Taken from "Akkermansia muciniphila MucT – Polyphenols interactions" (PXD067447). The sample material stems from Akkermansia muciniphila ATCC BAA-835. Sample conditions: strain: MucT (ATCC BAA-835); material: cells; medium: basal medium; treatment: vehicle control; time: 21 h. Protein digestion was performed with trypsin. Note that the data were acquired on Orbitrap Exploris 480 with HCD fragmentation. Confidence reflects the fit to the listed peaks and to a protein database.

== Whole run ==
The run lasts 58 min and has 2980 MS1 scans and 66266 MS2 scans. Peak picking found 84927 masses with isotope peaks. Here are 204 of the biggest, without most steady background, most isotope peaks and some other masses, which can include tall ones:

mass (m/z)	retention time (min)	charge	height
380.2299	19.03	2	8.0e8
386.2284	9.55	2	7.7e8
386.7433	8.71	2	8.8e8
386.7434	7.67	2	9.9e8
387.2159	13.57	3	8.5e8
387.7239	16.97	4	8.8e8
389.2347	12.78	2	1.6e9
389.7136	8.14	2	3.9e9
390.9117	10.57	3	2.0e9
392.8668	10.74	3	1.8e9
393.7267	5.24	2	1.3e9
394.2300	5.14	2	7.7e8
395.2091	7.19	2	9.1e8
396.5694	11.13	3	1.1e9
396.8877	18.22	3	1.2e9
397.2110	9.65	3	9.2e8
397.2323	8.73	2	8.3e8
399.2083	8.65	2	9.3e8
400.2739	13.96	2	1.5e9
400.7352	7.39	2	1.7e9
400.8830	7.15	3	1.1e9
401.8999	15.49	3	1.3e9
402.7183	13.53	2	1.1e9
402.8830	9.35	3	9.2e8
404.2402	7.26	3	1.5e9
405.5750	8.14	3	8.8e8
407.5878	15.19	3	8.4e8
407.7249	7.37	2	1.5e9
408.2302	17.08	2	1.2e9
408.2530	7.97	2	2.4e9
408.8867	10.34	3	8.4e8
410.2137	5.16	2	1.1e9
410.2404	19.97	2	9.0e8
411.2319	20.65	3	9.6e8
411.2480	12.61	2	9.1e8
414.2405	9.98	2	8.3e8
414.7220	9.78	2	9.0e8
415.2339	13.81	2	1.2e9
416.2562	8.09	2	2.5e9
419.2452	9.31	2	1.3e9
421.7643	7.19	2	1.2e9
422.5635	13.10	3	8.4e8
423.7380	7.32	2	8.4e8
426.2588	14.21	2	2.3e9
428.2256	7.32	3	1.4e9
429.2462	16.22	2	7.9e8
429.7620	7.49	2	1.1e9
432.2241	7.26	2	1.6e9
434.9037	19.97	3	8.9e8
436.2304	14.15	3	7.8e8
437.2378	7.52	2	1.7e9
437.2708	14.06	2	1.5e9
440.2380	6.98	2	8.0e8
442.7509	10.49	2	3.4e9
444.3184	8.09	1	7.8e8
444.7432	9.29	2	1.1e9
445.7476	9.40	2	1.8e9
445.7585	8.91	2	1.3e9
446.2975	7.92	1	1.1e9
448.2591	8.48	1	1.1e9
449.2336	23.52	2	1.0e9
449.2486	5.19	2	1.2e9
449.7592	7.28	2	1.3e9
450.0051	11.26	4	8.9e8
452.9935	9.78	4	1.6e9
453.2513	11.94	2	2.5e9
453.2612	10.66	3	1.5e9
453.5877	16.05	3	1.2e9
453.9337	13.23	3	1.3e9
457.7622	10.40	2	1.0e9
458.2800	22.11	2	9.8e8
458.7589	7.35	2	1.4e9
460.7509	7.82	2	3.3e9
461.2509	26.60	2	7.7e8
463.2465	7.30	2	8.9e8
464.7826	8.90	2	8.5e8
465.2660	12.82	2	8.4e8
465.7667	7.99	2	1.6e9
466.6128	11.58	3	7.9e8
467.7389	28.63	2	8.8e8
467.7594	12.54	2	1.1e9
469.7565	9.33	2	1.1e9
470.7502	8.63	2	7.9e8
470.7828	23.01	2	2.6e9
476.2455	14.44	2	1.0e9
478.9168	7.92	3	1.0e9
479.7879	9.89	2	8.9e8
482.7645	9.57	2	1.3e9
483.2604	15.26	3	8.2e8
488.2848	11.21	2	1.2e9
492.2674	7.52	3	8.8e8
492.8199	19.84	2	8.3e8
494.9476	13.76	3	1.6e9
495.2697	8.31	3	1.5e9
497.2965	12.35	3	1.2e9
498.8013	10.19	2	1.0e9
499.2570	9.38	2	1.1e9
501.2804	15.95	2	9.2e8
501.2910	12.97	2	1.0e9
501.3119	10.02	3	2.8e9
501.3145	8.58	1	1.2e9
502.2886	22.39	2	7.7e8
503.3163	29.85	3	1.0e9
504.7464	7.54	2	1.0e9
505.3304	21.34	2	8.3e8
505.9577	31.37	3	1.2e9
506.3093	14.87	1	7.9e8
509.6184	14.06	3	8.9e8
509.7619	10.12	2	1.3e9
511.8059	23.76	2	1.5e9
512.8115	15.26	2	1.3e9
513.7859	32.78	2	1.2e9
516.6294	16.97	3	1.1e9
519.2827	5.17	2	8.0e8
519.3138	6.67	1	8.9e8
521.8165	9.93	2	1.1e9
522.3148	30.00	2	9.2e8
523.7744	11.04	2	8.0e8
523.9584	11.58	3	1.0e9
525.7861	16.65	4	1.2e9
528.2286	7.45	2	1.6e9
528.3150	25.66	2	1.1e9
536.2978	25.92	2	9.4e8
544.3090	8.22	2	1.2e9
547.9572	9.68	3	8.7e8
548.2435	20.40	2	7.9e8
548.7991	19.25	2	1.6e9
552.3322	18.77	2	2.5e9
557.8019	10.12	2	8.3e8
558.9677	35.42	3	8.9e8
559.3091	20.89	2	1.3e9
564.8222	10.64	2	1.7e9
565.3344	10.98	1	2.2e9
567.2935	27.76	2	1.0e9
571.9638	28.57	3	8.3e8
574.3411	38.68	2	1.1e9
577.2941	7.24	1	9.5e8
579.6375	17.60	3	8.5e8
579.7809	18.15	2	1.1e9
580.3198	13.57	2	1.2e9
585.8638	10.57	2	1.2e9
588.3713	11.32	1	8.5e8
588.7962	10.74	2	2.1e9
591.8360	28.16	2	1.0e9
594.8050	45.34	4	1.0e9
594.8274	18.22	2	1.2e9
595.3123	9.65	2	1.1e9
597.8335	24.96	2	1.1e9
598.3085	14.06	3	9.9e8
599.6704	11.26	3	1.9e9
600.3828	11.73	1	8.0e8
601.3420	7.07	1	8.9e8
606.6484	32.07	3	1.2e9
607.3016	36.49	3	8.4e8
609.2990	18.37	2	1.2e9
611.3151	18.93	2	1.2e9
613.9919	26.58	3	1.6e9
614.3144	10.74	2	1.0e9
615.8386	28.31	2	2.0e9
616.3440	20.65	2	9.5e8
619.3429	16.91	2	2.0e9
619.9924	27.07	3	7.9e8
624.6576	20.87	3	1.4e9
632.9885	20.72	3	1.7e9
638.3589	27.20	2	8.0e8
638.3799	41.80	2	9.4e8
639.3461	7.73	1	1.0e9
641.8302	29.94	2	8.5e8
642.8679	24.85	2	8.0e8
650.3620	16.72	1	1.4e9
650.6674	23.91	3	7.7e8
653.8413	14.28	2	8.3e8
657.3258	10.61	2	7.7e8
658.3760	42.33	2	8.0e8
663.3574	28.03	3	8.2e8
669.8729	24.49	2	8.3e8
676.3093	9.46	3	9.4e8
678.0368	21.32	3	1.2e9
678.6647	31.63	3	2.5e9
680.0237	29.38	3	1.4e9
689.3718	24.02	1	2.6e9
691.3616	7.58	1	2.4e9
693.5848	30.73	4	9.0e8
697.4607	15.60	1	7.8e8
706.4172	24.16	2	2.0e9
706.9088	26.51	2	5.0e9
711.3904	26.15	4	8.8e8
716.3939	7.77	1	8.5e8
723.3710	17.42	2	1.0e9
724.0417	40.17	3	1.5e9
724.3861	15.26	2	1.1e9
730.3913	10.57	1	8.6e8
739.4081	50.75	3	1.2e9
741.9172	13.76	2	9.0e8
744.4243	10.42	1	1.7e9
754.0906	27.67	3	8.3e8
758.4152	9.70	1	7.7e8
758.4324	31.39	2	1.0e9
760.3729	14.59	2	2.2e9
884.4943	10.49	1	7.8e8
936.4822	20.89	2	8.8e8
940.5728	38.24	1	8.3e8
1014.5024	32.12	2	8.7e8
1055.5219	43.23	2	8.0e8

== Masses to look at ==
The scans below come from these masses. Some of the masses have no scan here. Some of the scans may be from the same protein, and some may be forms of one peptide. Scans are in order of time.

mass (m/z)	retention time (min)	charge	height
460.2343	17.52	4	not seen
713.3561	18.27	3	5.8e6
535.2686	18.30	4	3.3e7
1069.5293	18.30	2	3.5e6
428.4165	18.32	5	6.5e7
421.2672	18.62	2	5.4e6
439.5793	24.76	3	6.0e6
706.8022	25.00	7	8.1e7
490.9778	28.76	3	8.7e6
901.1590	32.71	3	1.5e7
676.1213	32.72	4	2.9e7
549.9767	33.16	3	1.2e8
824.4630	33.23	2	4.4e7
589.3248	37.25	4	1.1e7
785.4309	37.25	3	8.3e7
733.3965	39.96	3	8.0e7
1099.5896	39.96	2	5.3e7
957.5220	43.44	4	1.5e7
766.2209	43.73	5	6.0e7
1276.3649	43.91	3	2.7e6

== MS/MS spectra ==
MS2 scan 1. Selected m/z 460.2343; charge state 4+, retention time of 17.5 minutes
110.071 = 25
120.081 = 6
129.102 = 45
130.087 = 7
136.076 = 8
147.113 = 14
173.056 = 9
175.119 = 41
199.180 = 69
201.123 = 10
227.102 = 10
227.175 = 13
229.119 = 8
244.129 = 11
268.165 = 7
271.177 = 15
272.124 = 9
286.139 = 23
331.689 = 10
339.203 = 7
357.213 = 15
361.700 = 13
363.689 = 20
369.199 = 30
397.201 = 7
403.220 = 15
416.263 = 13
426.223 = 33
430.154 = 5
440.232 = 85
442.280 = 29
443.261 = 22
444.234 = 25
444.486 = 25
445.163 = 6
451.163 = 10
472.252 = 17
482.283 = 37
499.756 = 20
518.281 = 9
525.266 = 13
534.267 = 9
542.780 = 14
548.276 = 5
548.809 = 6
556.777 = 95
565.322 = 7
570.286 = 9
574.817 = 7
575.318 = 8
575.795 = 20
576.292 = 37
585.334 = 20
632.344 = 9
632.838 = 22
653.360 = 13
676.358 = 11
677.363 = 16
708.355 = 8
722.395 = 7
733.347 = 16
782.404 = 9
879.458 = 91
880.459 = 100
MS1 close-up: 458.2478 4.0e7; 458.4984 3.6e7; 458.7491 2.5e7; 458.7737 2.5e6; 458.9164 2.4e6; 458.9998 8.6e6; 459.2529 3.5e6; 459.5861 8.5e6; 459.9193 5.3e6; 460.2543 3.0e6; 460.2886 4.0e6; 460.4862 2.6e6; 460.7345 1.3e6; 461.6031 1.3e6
Likeliest peptide: RVSELHEFNPM[Oxidation]LGHR
Estimated confidence: 99%
Annotated peaks: y1 +R 175.12 | y3 +GH 369.20 | y4 +L 482.28 | y6²⁺ +PM[Oxidation] 363.69 | b4 472.25 | b5 +L 585.33 | b6 +H 722.40 | b6²⁺ 361.70 | b7²⁺ +E 426.22 | b8²⁺ +F 499.76 | b9²⁺ +N 556.78 | y5-CH4SO 565.32 | y6-CH4SO²⁺ 331.69 | b2-NH3²⁺ 120.08 | precursor-CH4SO⁴⁺ 444.23 | Imm-H 110.07 | precursor-CH4SO⁴⁺+i 444.49
Looks chimeric with: LLDGVPEKSGAYK/3 at m/z 459.59, with y1 147.11 | b2 227.18 | y5 525.27 | y6 653.36 | y7 782.40 | y8 879.46

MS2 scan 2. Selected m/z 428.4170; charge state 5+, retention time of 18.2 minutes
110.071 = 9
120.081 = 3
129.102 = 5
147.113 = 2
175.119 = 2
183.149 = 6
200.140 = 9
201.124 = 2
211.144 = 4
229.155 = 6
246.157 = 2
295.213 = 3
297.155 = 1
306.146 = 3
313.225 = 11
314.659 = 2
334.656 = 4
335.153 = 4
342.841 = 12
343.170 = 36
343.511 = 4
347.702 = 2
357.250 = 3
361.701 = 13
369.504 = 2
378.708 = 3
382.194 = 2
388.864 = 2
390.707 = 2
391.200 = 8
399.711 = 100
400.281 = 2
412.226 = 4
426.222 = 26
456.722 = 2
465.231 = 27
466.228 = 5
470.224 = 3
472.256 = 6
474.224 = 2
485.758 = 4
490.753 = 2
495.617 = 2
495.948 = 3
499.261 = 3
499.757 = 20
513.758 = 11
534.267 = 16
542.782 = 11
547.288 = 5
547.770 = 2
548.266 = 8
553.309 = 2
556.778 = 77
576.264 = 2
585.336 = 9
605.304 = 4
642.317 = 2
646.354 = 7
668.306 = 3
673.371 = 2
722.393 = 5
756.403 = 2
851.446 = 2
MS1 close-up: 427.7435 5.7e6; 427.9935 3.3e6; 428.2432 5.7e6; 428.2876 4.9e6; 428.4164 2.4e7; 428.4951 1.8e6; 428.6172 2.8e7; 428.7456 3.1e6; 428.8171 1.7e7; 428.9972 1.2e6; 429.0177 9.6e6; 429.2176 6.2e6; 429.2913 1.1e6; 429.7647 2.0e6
Compared with scan 1, this peptide measures about 300.14 Da heavier. The peaks in common include that scan's b4, b5, b6, b6²⁺, b7²⁺, b8²⁺, b9²⁺ and y1. Shifted by that mass, divided by the ion's charge: scan 1's y6²⁺ to 513.76 (y9²⁺ here).
Likeliest peptide: RVSELHEFNPMLGHRGCR
Estimated confidence: 99%
Annotated peaks: y1 +R 175.12 | y3 +GC 335.15 | y5²⁺ +HR 314.66 | y6²⁺ +G 343.17 | y7²⁺ +L 399.71 | y8²⁺ +M 465.23 | y9²⁺ +P 513.76 | y9³⁺ 342.84 | b4 472.26 | b5 +L 585.34 | b6 +H 722.39 | b6²⁺ 361.70 | b7²⁺ +E 426.22 | b8²⁺ +F 499.76 | b9²⁺ +N 556.78 | b10²⁺ +P 605.30 | y4-NH3 474.22 | y5-NH3²⁺ 306.15 | y6-NH3 668.31 | y6-NH3²⁺ 334.66 | y7-NH3²⁺ 391.20 | y8-NH3²⁺ 456.72 | b2-NH3²⁺ 120.08 | b8-H2O²⁺ 490.75 | b9-H2O²⁺ 547.77 | b9-NH3²⁺ 548.27 | Imm-H 110.07

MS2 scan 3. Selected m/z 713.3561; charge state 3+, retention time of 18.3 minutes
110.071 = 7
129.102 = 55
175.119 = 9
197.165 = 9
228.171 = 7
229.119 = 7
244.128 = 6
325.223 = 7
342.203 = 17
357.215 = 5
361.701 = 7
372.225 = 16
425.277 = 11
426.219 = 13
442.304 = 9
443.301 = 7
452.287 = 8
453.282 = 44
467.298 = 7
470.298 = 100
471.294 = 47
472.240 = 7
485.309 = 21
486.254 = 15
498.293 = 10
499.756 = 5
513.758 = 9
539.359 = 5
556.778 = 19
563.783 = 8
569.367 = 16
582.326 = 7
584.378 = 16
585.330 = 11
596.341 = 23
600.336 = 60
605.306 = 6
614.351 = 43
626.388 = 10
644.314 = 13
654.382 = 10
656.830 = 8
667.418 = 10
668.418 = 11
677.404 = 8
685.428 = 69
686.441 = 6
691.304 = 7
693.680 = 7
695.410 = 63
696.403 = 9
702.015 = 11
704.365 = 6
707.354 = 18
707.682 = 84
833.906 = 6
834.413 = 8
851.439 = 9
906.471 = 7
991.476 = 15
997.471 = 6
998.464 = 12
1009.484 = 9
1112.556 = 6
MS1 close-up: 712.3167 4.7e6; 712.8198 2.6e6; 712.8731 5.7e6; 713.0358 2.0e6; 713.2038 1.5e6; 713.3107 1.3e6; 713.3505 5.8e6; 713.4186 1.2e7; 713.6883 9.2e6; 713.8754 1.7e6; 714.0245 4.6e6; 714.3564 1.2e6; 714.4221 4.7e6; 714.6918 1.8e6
The same neutral mass as scan 2, in a different charge state and at about the same time. Shared peaks include that scan's b5, b6²⁺, b7²⁺, b8²⁺, b9²⁺, b10²⁺, y1 and y9²⁺.
Likeliest peptide: RVSELHEFNPMLGHRGCR
Estimated confidence: 99%
Annotated peaks: y1 +R 175.12 | y9²⁺ 513.76 | y11²⁺ +FN 644.31 | y14²⁺ +LHE 833.91 | y17²⁺ +VSE 991.48 | b5 585.33 | b6²⁺ +H 361.70 | b7 +E 851.44 | b7²⁺ 426.22 | b8²⁺ +F 499.76 | b9 +N 1112.56 | b9²⁺ 556.78 | b10²⁺ +P 605.31 | y9-NH3 1009.48 | b7-NH3 834.41 | precursor-H2O³⁺ 707.35 | precursor-NH3³⁺ 707.68 | Imm-H 110.07

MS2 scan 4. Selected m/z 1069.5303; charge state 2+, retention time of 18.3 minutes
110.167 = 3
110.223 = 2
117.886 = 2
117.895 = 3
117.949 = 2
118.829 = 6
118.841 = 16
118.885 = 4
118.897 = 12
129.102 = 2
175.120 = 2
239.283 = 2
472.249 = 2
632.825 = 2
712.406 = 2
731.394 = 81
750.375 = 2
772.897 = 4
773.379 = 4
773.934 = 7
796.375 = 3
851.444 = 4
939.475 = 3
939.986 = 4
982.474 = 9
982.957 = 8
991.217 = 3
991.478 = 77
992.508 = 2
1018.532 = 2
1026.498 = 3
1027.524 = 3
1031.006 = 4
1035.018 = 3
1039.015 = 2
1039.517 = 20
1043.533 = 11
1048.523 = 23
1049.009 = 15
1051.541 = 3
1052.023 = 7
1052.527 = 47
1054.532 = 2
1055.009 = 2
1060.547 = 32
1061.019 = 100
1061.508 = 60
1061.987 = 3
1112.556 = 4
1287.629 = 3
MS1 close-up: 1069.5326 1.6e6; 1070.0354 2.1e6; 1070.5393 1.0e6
Same neutral mass as scan 3, at another charge and at about the same time. Shared peaks include scan 3's b7, b9, y1 and y17²⁺.
Likeliest peptide: RVSELHEFNPMLGHRGCR
Estimated confidence: 90%
Annotated peaks: y1 +R 175.12 | y9 1026.50 | y11 +FN 1287.63 | y17²⁺ 991.48 | b4 472.25 | b7 +LHE 851.44 | b9 +FN 1112.56 | b17²⁺ 982.47 | y17-NH3²⁺ 982.96 | precursor-NH3²⁺ 1061.02

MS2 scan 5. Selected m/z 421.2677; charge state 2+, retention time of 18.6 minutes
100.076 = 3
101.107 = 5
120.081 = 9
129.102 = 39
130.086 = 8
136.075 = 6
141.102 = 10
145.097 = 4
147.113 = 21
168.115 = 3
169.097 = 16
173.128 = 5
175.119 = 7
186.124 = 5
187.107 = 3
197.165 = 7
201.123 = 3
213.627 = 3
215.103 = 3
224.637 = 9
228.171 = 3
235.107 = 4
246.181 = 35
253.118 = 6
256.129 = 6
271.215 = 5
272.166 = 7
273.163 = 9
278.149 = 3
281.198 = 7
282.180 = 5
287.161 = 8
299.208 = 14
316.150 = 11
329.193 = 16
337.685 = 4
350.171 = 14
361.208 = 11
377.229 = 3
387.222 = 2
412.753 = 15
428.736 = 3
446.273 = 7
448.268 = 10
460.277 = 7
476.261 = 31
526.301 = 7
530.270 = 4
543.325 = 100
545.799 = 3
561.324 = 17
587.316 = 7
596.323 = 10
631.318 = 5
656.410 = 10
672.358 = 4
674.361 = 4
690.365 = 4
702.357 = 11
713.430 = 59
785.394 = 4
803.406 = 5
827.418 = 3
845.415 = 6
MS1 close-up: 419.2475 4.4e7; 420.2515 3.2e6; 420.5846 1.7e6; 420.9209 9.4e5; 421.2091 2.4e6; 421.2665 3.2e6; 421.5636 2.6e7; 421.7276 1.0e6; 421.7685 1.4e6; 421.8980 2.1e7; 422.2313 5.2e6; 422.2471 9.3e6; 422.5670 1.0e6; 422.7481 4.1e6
Likeliest peptide: KGLPGTIR
Estimated confidence: 99%
Annotated peaks: y1 +R 175.12 | y4 +GTI 446.27 | y5 +P 543.33 | y5²⁺ 272.17 | y6 +L 656.41 | y7 +G 713.43 | b2 +KG 186.12 | b3 +L 299.21 | y5-NH3 526.30 | b2-H2O 168.12 | b2-NH3 169.10 | b3-H2O 281.20 | b3-NH3 282.18 | a1 101.11 | a3 271.22 | precursor-NH3²⁺ 412.75 | int PGT 256.13

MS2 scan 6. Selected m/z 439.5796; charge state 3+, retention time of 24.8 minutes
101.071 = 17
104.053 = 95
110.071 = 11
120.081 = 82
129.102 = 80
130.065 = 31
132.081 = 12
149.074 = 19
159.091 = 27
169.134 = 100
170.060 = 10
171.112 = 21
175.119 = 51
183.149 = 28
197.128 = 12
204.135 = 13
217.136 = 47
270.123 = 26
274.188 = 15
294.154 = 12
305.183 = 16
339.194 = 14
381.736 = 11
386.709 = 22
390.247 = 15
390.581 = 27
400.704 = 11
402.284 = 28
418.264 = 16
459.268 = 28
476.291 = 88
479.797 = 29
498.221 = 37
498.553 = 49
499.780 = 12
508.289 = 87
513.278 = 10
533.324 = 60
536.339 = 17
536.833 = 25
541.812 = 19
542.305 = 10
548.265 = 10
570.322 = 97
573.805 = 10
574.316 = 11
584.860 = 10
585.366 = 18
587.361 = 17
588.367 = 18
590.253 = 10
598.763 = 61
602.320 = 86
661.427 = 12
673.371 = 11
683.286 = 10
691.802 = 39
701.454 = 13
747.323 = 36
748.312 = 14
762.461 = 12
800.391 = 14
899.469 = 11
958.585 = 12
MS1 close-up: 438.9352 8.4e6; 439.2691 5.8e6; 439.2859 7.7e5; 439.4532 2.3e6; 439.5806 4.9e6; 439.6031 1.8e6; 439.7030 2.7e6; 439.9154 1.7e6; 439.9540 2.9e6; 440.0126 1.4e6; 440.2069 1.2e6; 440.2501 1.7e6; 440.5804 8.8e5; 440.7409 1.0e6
Likeliest peptide: IGMPVEVIM[Oxidation]RR
Estimated confidence: 90%
Annotated peaks: y1 +R 175.12 | y8²⁺ 508.29 | y8³⁺ 339.19 | y9²⁺ +M 573.81 | y10²⁺ +G 602.32 | b2 +IG 171.11 | y4-NH3 574.32 | y8-CH4SO²⁺ 476.29 | y8-NH3²⁺ 499.78 | y9-CH4SO²⁺ 541.81 | y10-CH4SO²⁺ 570.32 | Imm-M 104.05

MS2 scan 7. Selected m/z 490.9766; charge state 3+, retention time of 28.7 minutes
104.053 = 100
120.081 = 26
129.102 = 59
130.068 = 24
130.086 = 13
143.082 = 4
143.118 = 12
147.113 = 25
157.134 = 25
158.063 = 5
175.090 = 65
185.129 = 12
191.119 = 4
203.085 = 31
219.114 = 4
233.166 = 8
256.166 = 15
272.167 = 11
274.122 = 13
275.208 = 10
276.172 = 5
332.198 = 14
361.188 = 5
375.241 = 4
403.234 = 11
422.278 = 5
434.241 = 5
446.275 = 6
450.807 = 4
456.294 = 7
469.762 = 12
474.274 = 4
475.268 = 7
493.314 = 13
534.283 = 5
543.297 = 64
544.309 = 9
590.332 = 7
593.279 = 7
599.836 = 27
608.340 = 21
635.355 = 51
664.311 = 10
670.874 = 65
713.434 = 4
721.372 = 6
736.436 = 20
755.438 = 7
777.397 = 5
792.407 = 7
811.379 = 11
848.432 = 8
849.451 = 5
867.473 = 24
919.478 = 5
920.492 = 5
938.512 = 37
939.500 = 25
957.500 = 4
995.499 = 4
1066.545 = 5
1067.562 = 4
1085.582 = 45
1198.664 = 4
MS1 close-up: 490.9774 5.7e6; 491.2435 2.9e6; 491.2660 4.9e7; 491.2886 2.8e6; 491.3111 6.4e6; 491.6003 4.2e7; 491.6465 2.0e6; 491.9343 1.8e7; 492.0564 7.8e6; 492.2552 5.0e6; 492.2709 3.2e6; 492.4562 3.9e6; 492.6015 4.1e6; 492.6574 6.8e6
Likeliest peptide: GIFKALKGLPGTIR
Estimated confidence: 60%
Annotated peaks: y5²⁺ 272.17 | y7 +GL 713.43 | b4 446.28 | b9-NH3²⁺ 456.29 | a2 143.12 | Imm-F 120.08
Looks chimeric with: MAAIFAMKDAFKK/3 at m/z 491.27, with y1 147.11 | b2 203.09 | b3 274.12 | y2 275.21 | y3 422.28 | y4 493.31 | y5 608.34 | y6 736.44 | y7 867.47 | y8 938.51 | y9 1085.58 | y10 1198.66

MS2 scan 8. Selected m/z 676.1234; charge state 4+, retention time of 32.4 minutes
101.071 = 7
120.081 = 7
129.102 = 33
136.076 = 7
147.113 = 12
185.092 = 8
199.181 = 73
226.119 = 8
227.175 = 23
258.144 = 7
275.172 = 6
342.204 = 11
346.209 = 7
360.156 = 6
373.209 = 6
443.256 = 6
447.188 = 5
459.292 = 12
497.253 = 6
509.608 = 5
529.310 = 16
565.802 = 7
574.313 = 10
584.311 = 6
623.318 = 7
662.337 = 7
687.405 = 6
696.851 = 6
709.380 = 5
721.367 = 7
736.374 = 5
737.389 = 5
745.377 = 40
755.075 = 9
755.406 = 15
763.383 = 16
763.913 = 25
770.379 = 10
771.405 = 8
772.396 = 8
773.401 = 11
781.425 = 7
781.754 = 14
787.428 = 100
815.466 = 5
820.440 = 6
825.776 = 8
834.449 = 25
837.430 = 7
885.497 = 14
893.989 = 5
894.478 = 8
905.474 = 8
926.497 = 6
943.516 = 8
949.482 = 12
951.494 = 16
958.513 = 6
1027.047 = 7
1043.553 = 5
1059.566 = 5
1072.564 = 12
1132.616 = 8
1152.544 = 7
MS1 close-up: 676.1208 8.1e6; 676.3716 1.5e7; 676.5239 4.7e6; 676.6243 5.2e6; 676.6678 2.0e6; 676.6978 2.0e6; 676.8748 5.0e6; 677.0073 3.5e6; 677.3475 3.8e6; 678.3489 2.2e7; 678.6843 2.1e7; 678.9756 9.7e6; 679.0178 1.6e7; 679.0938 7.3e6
Likeliest peptide: LLDPPLHEFLPQTKEQQLDLAQK
Estimated confidence: 99%
Annotated peaks: y1 +K 147.11 | y2 +Q 275.17 | y3 +A 346.21 | y4 +L 459.29 | y5 +D 574.31 | y6 +L 687.41 | y7 +Q 815.47 | y8 +Q 943.52 | y9 +E 1072.56 | y13²⁺ 763.91 | y13³⁺ 509.61 | y15²⁺ +FL 893.99 | y16²⁺ +E 958.51 | y17²⁺ +H 1027.05 | y19³⁺ +PL 755.08 | y20³⁺ +P 787.43 | y21³⁺ +D 825.78 | b2 +LL 227.18 | b3 +D 342.20 | y1-H2O 129.10 | y2-NH3 258.14 | y8-NH3 926.50 | y13-NH3²⁺ 755.41 | a2 199.18 | int PQ 226.12 | int PPLHEF 721.37 | Imm-Q 101.07 | Imm-F 120.08
Looks chimeric with: YKVWPSFDEITTSTPEK/3 at m/z 676.67, with y3 373.21 | y6 662.34 | y7 763.38 | b9 1152.54

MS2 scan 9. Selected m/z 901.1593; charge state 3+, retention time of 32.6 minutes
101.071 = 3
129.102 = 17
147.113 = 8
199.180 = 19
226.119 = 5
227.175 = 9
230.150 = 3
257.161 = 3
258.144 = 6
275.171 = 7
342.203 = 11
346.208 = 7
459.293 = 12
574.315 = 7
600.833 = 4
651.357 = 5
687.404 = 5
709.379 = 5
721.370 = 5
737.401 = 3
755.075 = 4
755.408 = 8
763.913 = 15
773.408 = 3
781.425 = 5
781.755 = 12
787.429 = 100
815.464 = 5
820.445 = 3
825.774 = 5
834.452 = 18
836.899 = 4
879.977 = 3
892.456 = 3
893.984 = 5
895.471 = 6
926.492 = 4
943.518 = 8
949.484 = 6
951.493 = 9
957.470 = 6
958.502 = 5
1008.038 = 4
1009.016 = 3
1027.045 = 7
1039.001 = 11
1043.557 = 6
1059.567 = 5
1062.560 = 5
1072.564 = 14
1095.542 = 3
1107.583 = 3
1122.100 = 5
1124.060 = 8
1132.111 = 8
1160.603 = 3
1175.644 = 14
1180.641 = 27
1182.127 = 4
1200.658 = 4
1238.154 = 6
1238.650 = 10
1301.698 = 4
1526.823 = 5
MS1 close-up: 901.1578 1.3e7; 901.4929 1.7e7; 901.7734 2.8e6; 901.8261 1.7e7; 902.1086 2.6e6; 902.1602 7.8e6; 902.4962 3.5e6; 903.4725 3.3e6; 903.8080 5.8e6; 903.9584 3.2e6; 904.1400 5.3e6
The same neutral mass as scan 8, at another charge and at about the same time. The peaks in common include that scan's y7, y8, y9, y13²⁺, y15²⁺, y16²⁺, y17²⁺ and y20³⁺.
Likeliest peptide: LLDPPLHEFLPQTKEQQLDLAQK
Estimated confidence: 99%
Annotated peaks: y1 +K 147.11 | y2 +Q 275.17 | y3 +A 346.21 | y4 +L 459.29 | y4²⁺ 230.15 | y5 +D 574.32 | y6 +L 687.40 | y7 +Q 815.46 | y8 +Q 943.52 | y9 +E 1072.56 | y10 +K 1200.66 | y10²⁺ 600.83 | y11 +T 1301.70 | y11²⁺ 651.36 | y13 +PQ 1526.82 | y13²⁺ 763.91 | y14²⁺ +L 820.45 | y15²⁺ +F 893.98 | y16²⁺ +E 958.50 | y17²⁺ +H 1027.05 | y19²⁺ +PL 1132.11 | y20²⁺ +P 1180.64 | y20³⁺ 787.43 | y21²⁺ +D 1238.15 | b2 +LL 227.18 | b3 +D 342.20 | b9 1062.56 | b10 +L 1175.64 | b15²⁺ 879.98 | b17²⁺ +QQ 1008.04 | b19²⁺ +LD 1122.10 | y1-H2O 129.10 | y2-H2O 257.16 | y2-NH3 258.14 | y8-NH3 926.49 | y13-NH3²⁺ 755.41 | a2 199.18 | precursor-NH3³⁺ 895.47 | int PQ 226.12 | int PPLHEF 721.37 | int PLHEFL 737.40 | Imm-Q 101.07 | y21²⁺+i 1238.65

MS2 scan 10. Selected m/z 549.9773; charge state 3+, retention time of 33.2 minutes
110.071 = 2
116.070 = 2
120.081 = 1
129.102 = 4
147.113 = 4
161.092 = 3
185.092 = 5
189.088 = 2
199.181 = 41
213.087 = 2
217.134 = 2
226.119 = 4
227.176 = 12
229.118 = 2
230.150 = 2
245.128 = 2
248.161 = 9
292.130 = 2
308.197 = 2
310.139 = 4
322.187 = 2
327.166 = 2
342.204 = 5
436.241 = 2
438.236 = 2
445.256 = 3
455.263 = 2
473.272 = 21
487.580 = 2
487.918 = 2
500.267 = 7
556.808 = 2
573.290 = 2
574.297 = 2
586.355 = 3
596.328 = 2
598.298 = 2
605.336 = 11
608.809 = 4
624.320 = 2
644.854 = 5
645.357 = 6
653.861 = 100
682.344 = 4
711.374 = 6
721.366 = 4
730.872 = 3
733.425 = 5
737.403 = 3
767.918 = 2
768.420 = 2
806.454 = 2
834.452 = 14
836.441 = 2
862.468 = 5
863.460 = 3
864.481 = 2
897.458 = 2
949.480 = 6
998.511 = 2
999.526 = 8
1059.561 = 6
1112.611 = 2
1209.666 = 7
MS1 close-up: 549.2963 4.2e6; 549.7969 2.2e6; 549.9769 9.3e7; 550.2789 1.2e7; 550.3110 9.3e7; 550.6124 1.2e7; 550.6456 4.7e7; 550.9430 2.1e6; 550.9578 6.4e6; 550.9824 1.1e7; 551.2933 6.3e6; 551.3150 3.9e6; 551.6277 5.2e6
Compared with scan 9, this peptide measures about 1053.55 Da lighter. Shared peaks include scan 9's b2, b3 and y1. Shifted by that mass, divided by the ion's charge: scan 9's y13 to 473.27 (y4 here), y17²⁺ to 500.27 (y8²⁺ here), y19²⁺ to 605.34 (y10²⁺ here), y20²⁺ to 653.86 (y11²⁺ here), y20³⁺ to 436.24 (y11³⁺ here).
Likeliest peptide: LLDPPLHEFLPQTK
Estimated confidence: 99%
Annotated peaks: y1 +K 147.11 | y2 +T 248.16 | y4 +PQ 473.27 | y5 +L 586.36 | y6 +F 733.43 | y7 +E 862.47 | y8 +H 999.53 | y8²⁺ 500.27 | y9 +L 1112.61 | y9²⁺ 556.81 | y10 +P 1209.67 | y10²⁺ 605.34 | y11²⁺ +P 653.86 | y11³⁺ 436.24 | y12²⁺ +D 711.37 | y13²⁺ +L 767.92 | b2 +LL 227.18 | b3 +D 342.20 | y1-H2O 129.10 | y2-H2O 230.15 | y2-NH3²⁺ 116.07 | y4-H2O 455.26 | y10-H2O²⁺ 596.33 | y11-H2O²⁺ 644.85 | a2 199.18 | int DP-CO 185.09 | int DP 213.09 | int PQ 226.12 | int LD 229.12 | int PPL 308.20 | int DPP 310.14 | int PQT 327.17 | int PPLH 445.26 | int PPLHE 574.30 | int PPLHEF 721.37 | int PLHEFL 737.40 | Imm-H 110.07 | Imm-F 120.08 | y11-H2O²⁺+i 645.36 | y13²⁺+i 768.42

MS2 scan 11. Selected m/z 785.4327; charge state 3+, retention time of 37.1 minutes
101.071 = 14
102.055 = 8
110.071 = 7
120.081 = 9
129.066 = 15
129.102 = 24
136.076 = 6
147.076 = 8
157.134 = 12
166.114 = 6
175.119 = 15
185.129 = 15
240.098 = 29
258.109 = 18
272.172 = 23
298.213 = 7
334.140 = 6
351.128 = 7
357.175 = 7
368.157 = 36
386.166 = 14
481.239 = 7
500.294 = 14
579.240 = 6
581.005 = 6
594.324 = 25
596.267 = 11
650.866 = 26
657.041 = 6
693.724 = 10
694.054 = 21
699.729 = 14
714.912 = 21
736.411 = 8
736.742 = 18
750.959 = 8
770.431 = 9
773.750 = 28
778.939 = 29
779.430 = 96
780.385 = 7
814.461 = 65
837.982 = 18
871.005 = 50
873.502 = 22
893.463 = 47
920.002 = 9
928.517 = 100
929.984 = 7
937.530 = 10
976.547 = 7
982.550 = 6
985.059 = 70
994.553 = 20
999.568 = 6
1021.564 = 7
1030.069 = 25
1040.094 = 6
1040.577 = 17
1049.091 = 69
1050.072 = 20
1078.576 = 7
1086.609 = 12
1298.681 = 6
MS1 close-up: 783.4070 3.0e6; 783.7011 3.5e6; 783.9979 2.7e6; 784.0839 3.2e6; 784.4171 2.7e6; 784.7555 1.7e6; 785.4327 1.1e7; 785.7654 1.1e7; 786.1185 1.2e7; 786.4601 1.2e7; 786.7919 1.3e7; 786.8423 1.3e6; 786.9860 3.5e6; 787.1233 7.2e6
Likeliest peptide: EQQLDLAQKIGMPVEVIMRR
Estimated confidence: 99%
Annotated peaks: y1 +R 175.12 | y2²⁺ +R 166.11 | y8²⁺ 500.29 | y10²⁺ +GM 594.32 | y11²⁺ +I 650.87 | y12²⁺ +K 714.91 | y13²⁺ +Q 778.94 | y14²⁺ +A 814.46 | y15²⁺ +L 871.01 | y16²⁺ +D 928.52 | y17²⁺ +L 985.06 | y17³⁺ 657.04 | y18²⁺ +Q 1049.09 | y18³⁺ 699.73 | b2 +EQ 258.11 | b3 +Q 386.17 | y8-NH3 982.55 | y13-NH3²⁺ 770.43 | y16-NH3²⁺ 920.00 | y17-NH3²⁺ 976.55 | y18-NH3²⁺ 1040.58 | b2-H2O 240.10 | b3-H2O 368.16 | b4-H2O 481.24 | b5-H2O 596.27 | b7-H2O 780.39 | a1 102.06 | precursor-H2O³⁺ 779.43 | int LA-CO 157.13 | int LA 185.13 | int QLD 357.18 | Imm-Q 101.07

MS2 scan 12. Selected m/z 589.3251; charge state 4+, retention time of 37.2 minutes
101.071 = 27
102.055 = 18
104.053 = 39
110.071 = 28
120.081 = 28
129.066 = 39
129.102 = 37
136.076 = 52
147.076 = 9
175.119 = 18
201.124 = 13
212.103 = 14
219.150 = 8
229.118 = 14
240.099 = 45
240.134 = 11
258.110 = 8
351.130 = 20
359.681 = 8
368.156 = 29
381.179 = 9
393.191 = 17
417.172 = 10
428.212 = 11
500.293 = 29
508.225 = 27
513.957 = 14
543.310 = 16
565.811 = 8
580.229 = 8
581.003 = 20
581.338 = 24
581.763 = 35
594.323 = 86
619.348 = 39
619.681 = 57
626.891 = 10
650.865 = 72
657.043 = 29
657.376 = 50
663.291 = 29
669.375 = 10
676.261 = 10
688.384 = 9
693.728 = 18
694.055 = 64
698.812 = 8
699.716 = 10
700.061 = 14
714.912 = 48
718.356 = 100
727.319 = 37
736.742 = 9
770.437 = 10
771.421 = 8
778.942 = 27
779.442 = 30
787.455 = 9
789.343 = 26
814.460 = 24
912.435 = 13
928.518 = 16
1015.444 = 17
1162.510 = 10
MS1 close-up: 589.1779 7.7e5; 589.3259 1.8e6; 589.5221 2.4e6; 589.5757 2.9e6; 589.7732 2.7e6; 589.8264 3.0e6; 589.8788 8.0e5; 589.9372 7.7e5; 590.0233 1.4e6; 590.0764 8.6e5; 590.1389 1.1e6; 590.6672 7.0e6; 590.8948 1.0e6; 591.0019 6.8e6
The same neutral mass as scan 11, in a different charge state and at about the same time. Shared peaks include that scan's y8²⁺, y10²⁺, y11²⁺, y12²⁺, y13²⁺, y14²⁺, y16²⁺ and y17³⁺.
Likeliest peptide: EQQLDLAQKIGMPVEVIMRR
Estimated confidence: 99%
Annotated peaks: y1 +R 175.12 | y8²⁺ 500.29 | y9²⁺ +M 565.81 | y10²⁺ +G 594.32 | y11²⁺ +I 650.87 | y12²⁺ +K 714.91 | y13²⁺ +Q 778.94 | y14²⁺ +A 814.46 | y14³⁺ 543.31 | y15³⁺ +L 581.00 | y16²⁺ +D 928.52 | y16³⁺ 619.35 | y17³⁺ +L 657.04 | b2 +EQ 258.11 | b2-H2O 240.10 | b3-H2O 368.16 | a1 102.06 | int LD-CO 201.12 | int LD 229.12 | int DLAQ 428.21 | Imm-Q 101.07 | Imm-M 104.05 | y15³⁺+i 581.34 | y16³⁺+i 619.68 | y17³⁺+i 657.38 | y13²⁺+i 779.44

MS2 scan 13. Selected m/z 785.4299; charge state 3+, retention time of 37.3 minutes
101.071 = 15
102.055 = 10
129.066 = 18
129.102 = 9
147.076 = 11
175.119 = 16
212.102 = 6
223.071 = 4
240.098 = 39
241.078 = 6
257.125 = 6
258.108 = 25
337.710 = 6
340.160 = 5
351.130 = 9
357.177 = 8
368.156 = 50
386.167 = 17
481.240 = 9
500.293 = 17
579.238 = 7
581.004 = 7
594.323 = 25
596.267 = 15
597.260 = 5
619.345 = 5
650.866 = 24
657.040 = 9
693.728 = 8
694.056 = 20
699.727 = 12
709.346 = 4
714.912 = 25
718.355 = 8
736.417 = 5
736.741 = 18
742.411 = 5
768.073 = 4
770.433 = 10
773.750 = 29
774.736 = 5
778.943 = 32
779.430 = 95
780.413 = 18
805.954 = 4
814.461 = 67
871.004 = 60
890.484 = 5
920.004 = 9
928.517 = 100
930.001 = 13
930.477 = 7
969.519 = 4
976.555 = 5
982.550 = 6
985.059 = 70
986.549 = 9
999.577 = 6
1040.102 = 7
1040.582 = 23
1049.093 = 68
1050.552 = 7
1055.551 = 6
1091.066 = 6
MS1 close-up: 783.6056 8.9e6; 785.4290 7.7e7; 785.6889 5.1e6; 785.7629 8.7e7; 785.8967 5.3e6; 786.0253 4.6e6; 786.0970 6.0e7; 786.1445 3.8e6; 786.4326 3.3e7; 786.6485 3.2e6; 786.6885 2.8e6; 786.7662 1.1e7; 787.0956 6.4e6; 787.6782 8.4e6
The same neutral mass as scan 12, in a different charge state and at about the same time. Shared peaks include that scan's y8²⁺, y10²⁺, y11²⁺, y12²⁺, y13²⁺, y14²⁺, y16²⁺ and y17³⁺.
Likeliest peptide: EQQLDLAQKIGMPVEVIMRR
Estimated confidence: 99%
Annotated peaks: y1 +R 175.12 | y5²⁺ 337.71 | y8 +PVE 999.58 | y8²⁺ 500.29 | y10²⁺ +GM 594.32 | y11²⁺ +I 650.87 | y12²⁺ +K 714.91 | y13²⁺ +Q 778.94 | y14²⁺ +A 814.46 | y15²⁺ +L 871.00 | y16²⁺ +D 928.52 | y17²⁺ +L 985.06 | y17³⁺ 657.04 | y18²⁺ +Q 1049.09 | y18³⁺ 699.73 | y19³⁺ +Q 742.41 | b2 +EQ 258.11 | b3 +Q 386.17 | y8-NH3 982.55 | y13-NH3²⁺ 770.43 | y14-NH3²⁺ 805.95 | y16-NH3²⁺ 920.00 | y18-NH3²⁺ 1040.58 | b2-H2O 240.10 | b3-H2O 368.16 | b4-H2O 481.24 | b5-H2O 596.27 | b6-H2O 709.35 | a1 102.06 | precursor-H2O³⁺ 779.43 | int QQ 257.13 | int QLD 357.18 | Imm-Q 101.07

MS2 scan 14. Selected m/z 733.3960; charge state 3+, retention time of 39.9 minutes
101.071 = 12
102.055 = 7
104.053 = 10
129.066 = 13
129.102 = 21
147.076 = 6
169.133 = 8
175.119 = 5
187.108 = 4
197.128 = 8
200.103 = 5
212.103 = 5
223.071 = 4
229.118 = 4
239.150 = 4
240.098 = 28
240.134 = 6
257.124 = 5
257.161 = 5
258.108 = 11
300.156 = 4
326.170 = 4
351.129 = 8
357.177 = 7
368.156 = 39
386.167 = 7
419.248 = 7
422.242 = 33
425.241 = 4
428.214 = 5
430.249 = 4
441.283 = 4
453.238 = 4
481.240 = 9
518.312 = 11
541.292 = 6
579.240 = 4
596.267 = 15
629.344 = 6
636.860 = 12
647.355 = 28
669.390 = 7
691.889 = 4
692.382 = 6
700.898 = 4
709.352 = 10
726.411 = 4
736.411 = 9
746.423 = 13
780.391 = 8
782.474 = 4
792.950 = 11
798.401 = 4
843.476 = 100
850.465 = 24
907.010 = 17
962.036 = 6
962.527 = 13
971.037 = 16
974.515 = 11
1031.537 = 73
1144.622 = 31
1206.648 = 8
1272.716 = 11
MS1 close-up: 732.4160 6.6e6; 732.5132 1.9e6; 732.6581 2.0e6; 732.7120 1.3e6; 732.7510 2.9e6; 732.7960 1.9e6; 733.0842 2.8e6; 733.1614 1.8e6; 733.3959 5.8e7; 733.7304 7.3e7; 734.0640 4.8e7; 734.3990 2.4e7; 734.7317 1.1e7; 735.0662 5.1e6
Against scan 13, this peptide measures about 156.10 Da lighter. Shared peaks include that scan's b2, b3 and y1. Moved by the same mass, divided by the ion's charge: that scan's y8 to 843.48 (y7 here), y8²⁺ to 422.24 (y7²⁺ here), y12²⁺ to 636.86 (y11²⁺ here), y13²⁺ to 700.90 (y12²⁺ here), y14²⁺ to 736.41 (y13²⁺ here).
Likeliest peptide: EQQLDLAQKIGMPVEVIMR
Estimated confidence: 99%
Annotated peaks: y1 +R 175.12 | y3 +IM 419.25 | y4 +V 518.31 | y5 +E 647.36 | y6 +V 746.42 | y7 +P 843.48 | y7²⁺ 422.24 | y8 +M 974.52 | y9 +G 1031.54 | y10 +I 1144.62 | y11 +K 1272.72 | y11²⁺ 636.86 | y12²⁺ +Q 700.90 | y13²⁺ +A 736.41 | y14²⁺ +L 792.95 | y15²⁺ +D 850.47 | y16²⁺ +L 907.01 | y17²⁺ +Q 971.04 | b2 +EQ 258.11 | b3 +Q 386.17 | b7 798.40 | y5-H2O 629.34 | y12-H2O²⁺ 691.89 | y12-NH3²⁺ 692.38 | y17-H2O²⁺ 962.04 | y17-NH3²⁺ 962.53 | b2-H2O 240.10 | b3-H2O 368.16 | b4-H2O 481.24 | b5-H2O 596.27 | b6-H2O 709.35 | b7-H2O 780.39 | b11-H2O 1206.65 | a1 102.06 | int PV-CO 169.13 | int PV 197.13 | int AQ 200.10 | int LD 229.12 | int QQ 257.12 | int QK 257.16 | int DLA 300.16 | int PVE 326.17 | int QLD 357.18 | int PVEV 425.24 | int DLAQ 428.21 | int KIGM 430.25 | int LAQK 441.28 | Imm-Q 101.07 | Imm-M 104.05

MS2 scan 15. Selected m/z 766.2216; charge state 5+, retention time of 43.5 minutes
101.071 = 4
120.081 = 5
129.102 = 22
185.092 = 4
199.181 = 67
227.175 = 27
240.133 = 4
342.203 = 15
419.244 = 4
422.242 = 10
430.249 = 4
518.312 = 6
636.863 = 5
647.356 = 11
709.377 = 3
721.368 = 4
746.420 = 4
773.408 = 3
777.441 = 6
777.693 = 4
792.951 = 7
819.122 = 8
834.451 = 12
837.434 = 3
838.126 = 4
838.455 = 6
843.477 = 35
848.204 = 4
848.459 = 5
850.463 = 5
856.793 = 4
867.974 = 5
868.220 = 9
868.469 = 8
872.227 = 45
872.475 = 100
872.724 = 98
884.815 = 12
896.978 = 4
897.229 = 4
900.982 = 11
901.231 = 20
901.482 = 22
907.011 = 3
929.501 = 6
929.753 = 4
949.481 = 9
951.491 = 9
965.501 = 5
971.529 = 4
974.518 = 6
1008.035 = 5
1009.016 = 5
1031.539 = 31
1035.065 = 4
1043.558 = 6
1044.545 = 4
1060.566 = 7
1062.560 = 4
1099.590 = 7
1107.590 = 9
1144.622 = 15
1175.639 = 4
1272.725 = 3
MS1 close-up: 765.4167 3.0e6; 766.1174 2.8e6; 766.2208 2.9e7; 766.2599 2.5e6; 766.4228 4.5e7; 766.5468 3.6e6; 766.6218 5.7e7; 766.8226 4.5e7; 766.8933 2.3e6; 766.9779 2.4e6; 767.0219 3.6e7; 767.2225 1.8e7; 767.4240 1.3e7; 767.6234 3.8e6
Against scan 8, the neutral mass is about 1125.61 Da heavier. Recurring here: that scan's b2 and b3. Shifted by that mass, divided by the ion's charge: that scan's y1 to 1272.73 (y11 here), y13³⁺ to 884.82 (y23³⁺ here).
Likeliest peptide: LLDPPLHEFLPQTKEQQLDLAQKIGMPVEVIMR
Estimated confidence: 99%
Annotated peaks: y3 +IMR 419.24 | y4 +V 518.31 | y5 +E 647.36 | y6 +V 746.42 | y7 +P 843.48 | y7²⁺ 422.24 | y8 +M 974.52 | y9 +G 1031.54 | y10 +I 1144.62 | y11 +K 1272.73 | y14²⁺ +LAQ 792.95 | y15²⁺ +D 850.46 | y16²⁺ +L 907.01 | y18²⁺ +QQ 1035.07 | y19²⁺ +E 1099.59 | y23³⁺ 884.82 | y25³⁺ +FL 971.53 | b2 +LL 227.18 | b3 +D 342.20 | b9 1062.56 | b10 +L 1175.64 | b17²⁺ 1008.04 | b9-H2O 1044.55 | a2 199.18 | int KIGM 430.25 | int PPLHEF 721.37 | Imm-Q 101.07 | Imm-F 120.08

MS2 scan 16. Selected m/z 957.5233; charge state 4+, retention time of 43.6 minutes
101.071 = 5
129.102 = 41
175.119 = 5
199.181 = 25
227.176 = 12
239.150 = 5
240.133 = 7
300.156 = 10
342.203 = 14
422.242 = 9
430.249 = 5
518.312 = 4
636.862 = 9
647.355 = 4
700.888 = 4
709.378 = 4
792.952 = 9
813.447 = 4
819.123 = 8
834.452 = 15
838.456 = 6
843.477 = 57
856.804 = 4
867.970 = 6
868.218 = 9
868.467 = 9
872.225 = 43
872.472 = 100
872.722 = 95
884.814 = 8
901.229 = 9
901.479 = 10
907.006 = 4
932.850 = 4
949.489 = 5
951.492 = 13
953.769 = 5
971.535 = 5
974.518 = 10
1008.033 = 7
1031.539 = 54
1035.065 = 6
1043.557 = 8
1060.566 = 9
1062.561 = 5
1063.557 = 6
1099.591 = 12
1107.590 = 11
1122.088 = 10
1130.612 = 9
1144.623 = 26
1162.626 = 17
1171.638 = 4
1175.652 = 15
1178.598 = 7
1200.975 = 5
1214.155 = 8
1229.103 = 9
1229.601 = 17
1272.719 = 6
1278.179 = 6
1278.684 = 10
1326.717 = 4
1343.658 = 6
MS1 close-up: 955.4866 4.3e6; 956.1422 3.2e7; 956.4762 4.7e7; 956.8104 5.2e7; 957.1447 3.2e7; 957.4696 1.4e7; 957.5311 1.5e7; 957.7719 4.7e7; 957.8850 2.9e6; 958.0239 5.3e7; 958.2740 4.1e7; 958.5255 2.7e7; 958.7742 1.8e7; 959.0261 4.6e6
Same neutral mass as scan 15, at another charge and at about the same time. The peaks in common include that scan's y9, y10, y14²⁺, y16²⁺, y18²⁺, y19²⁺, y23³⁺ and y25³⁺.
Likeliest peptide: LLDPPLHEFLPQTKEQQLDLAQKIGMPVEVIMR
Estimated confidence: 99%
Annotated peaks: y1 +R 175.12 | y4 +VIM 518.31 | y5 +E 647.36 | y7 +PV 843.48 | y7²⁺ 422.24 | y8 +M 974.52 | y9 +G 1031.54 | y10 +I 1144.62 | y14²⁺ 792.95 | y16²⁺ +LD 907.01 | y18²⁺ +QQ 1035.07 | y19²⁺ +E 1099.59 | y23²⁺ 1326.72 | y23³⁺ 884.81 | y25³⁺ +FL 971.54 | y30³⁺ 1162.63 | y30⁴⁺ 872.23 | y31³⁺ +D 1200.98 | b2 +LL 227.18 | b3 +D 342.20 | b9 1062.56 | b10 +L 1175.65 | b12²⁺ +PQ 700.89 | b17²⁺ 1008.03 | b19²⁺ +LD 1122.09 | b21²⁺ +LA 1214.16 | b22²⁺ +Q 1278.18 | b24³⁺ +KI 932.85 | a2 199.18 | int DLA 300.16 | int KIGM 430.25 | Imm-Q 101.07 | y30⁴⁺+i 872.47 | y30⁴⁺+2i 872.72 | b9+i 1063.56 | b22²⁺+i 1278.68

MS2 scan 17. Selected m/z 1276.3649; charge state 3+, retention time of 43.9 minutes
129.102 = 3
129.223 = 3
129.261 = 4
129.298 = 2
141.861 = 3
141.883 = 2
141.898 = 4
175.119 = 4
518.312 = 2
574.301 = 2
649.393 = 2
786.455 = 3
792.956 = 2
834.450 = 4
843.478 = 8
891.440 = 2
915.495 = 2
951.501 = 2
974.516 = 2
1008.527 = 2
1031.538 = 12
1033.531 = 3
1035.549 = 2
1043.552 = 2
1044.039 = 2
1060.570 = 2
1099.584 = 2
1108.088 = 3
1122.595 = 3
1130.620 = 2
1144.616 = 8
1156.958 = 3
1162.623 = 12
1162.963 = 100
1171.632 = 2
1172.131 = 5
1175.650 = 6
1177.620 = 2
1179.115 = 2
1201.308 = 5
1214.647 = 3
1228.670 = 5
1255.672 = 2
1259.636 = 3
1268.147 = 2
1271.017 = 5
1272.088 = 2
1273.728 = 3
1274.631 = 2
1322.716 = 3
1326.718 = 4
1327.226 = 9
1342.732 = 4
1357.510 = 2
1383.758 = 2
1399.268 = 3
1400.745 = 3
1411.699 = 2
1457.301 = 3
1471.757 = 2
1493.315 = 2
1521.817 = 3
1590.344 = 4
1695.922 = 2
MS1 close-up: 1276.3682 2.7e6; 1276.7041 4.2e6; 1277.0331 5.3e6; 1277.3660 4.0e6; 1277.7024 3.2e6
Same neutral mass as scan 15, at another charge and at about the same time. Shared peaks include scan 15's b10, y4, y7, y8, y9, y10, y14²⁺ and y19²⁺.
Likeliest peptide: LLDPPLHEFLPQTKEQQLDLAQKIGMPVEVIMR
Estimated confidence: 90%
Annotated peaks: y1 +R 175.12 | y4 +VIM 518.31 | y7 +PVE 843.48 | y8 +M 974.52 | y9 +G 1031.54 | y10 +I 1144.62 | y14²⁺ 792.96 | y19²⁺ 1099.58 | y23²⁺ 1326.72 | y30³⁺ 1162.62 | b6 649.39 | b7 +H 786.46 | b8 +E 915.50 | b10 +FL 1175.65 | b12 +PQ 1400.75 | b30-H2O²⁺ 1695.92 | int PPLHE 574.30 | y23²⁺+i 1327.23

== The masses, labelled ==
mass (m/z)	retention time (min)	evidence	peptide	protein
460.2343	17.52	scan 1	RVSELHEFNPM[Oxidation]LGHR	Pyruvate, phosphate dikinase (B2UNS1)
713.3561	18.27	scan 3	RVSELHEFNPMLGHRGCR	Pyruvate, phosphate dikinase (B2UNS1)
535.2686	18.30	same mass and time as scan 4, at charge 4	RVSELHEFNPMLGHRGCR	Pyruvate, phosphate dikinase (B2UNS1)
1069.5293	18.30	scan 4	RVSELHEFNPMLGHRGCR	Pyruvate, phosphate dikinase (B2UNS1)
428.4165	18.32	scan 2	RVSELHEFNPMLGHRGCR	Pyruvate, phosphate dikinase (B2UNS1)
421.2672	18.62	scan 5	KGLPGTIR	Pyruvate, phosphate dikinase (B2UNS1)
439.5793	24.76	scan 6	IGMPVEVIM[Oxidation]RR	Pyruvate, phosphate dikinase (B2UNS1)
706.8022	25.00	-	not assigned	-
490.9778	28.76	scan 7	GIFKALKGLPGTIR (uncertain)	Pyruvate, phosphate dikinase (B2UNS1), if the peptide is right
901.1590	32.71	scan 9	LLDPPLHEFLPQTKEQQLDLAQK	Pyruvate, phosphate dikinase (B2UNS1)
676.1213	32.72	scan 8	LLDPPLHEFLPQTKEQQLDLAQK	Pyruvate, phosphate dikinase (B2UNS1)
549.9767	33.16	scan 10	LLDPPLHEFLPQTK	Pyruvate, phosphate dikinase (B2UNS1)
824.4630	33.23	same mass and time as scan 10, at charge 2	LLDPPLHEFLPQTK	Pyruvate, phosphate dikinase (B2UNS1)
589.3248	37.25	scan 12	EQQLDLAQKIGMPVEVIMRR	Pyruvate, phosphate dikinase (B2UNS1)
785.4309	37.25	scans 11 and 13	EQQLDLAQKIGMPVEVIMRR	Pyruvate, phosphate dikinase (B2UNS1)
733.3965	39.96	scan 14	EQQLDLAQKIGMPVEVIMR	Pyruvate, phosphate dikinase (B2UNS1)
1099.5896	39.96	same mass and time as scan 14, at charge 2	EQQLDLAQKIGMPVEVIMR	Pyruvate, phosphate dikinase (B2UNS1)
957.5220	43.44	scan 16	LLDPPLHEFLPQTKEQQLDLAQKIGMPVEVIMR	Pyruvate, phosphate dikinase (B2UNS1)
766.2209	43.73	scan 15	LLDPPLHEFLPQTKEQQLDLAQKIGMPVEVIMR	Pyruvate, phosphate dikinase (B2UNS1)
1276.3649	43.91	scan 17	LLDPPLHEFLPQTKEQQLDLAQKIGMPVEVIMR	Pyruvate, phosphate dikinase (B2UNS1)

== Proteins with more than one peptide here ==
- Scans 1, 2, 3, 4, 5, 6, 8, 9, 10, 11, 12, 13, 14, 15, 16 and 17: 9 peptides of Pyruvate, phosphate dikinase (Amuc_1974, B2UNS1). These scans cover residues 650-708 of its 914 residues. Scan 7 may belong here too.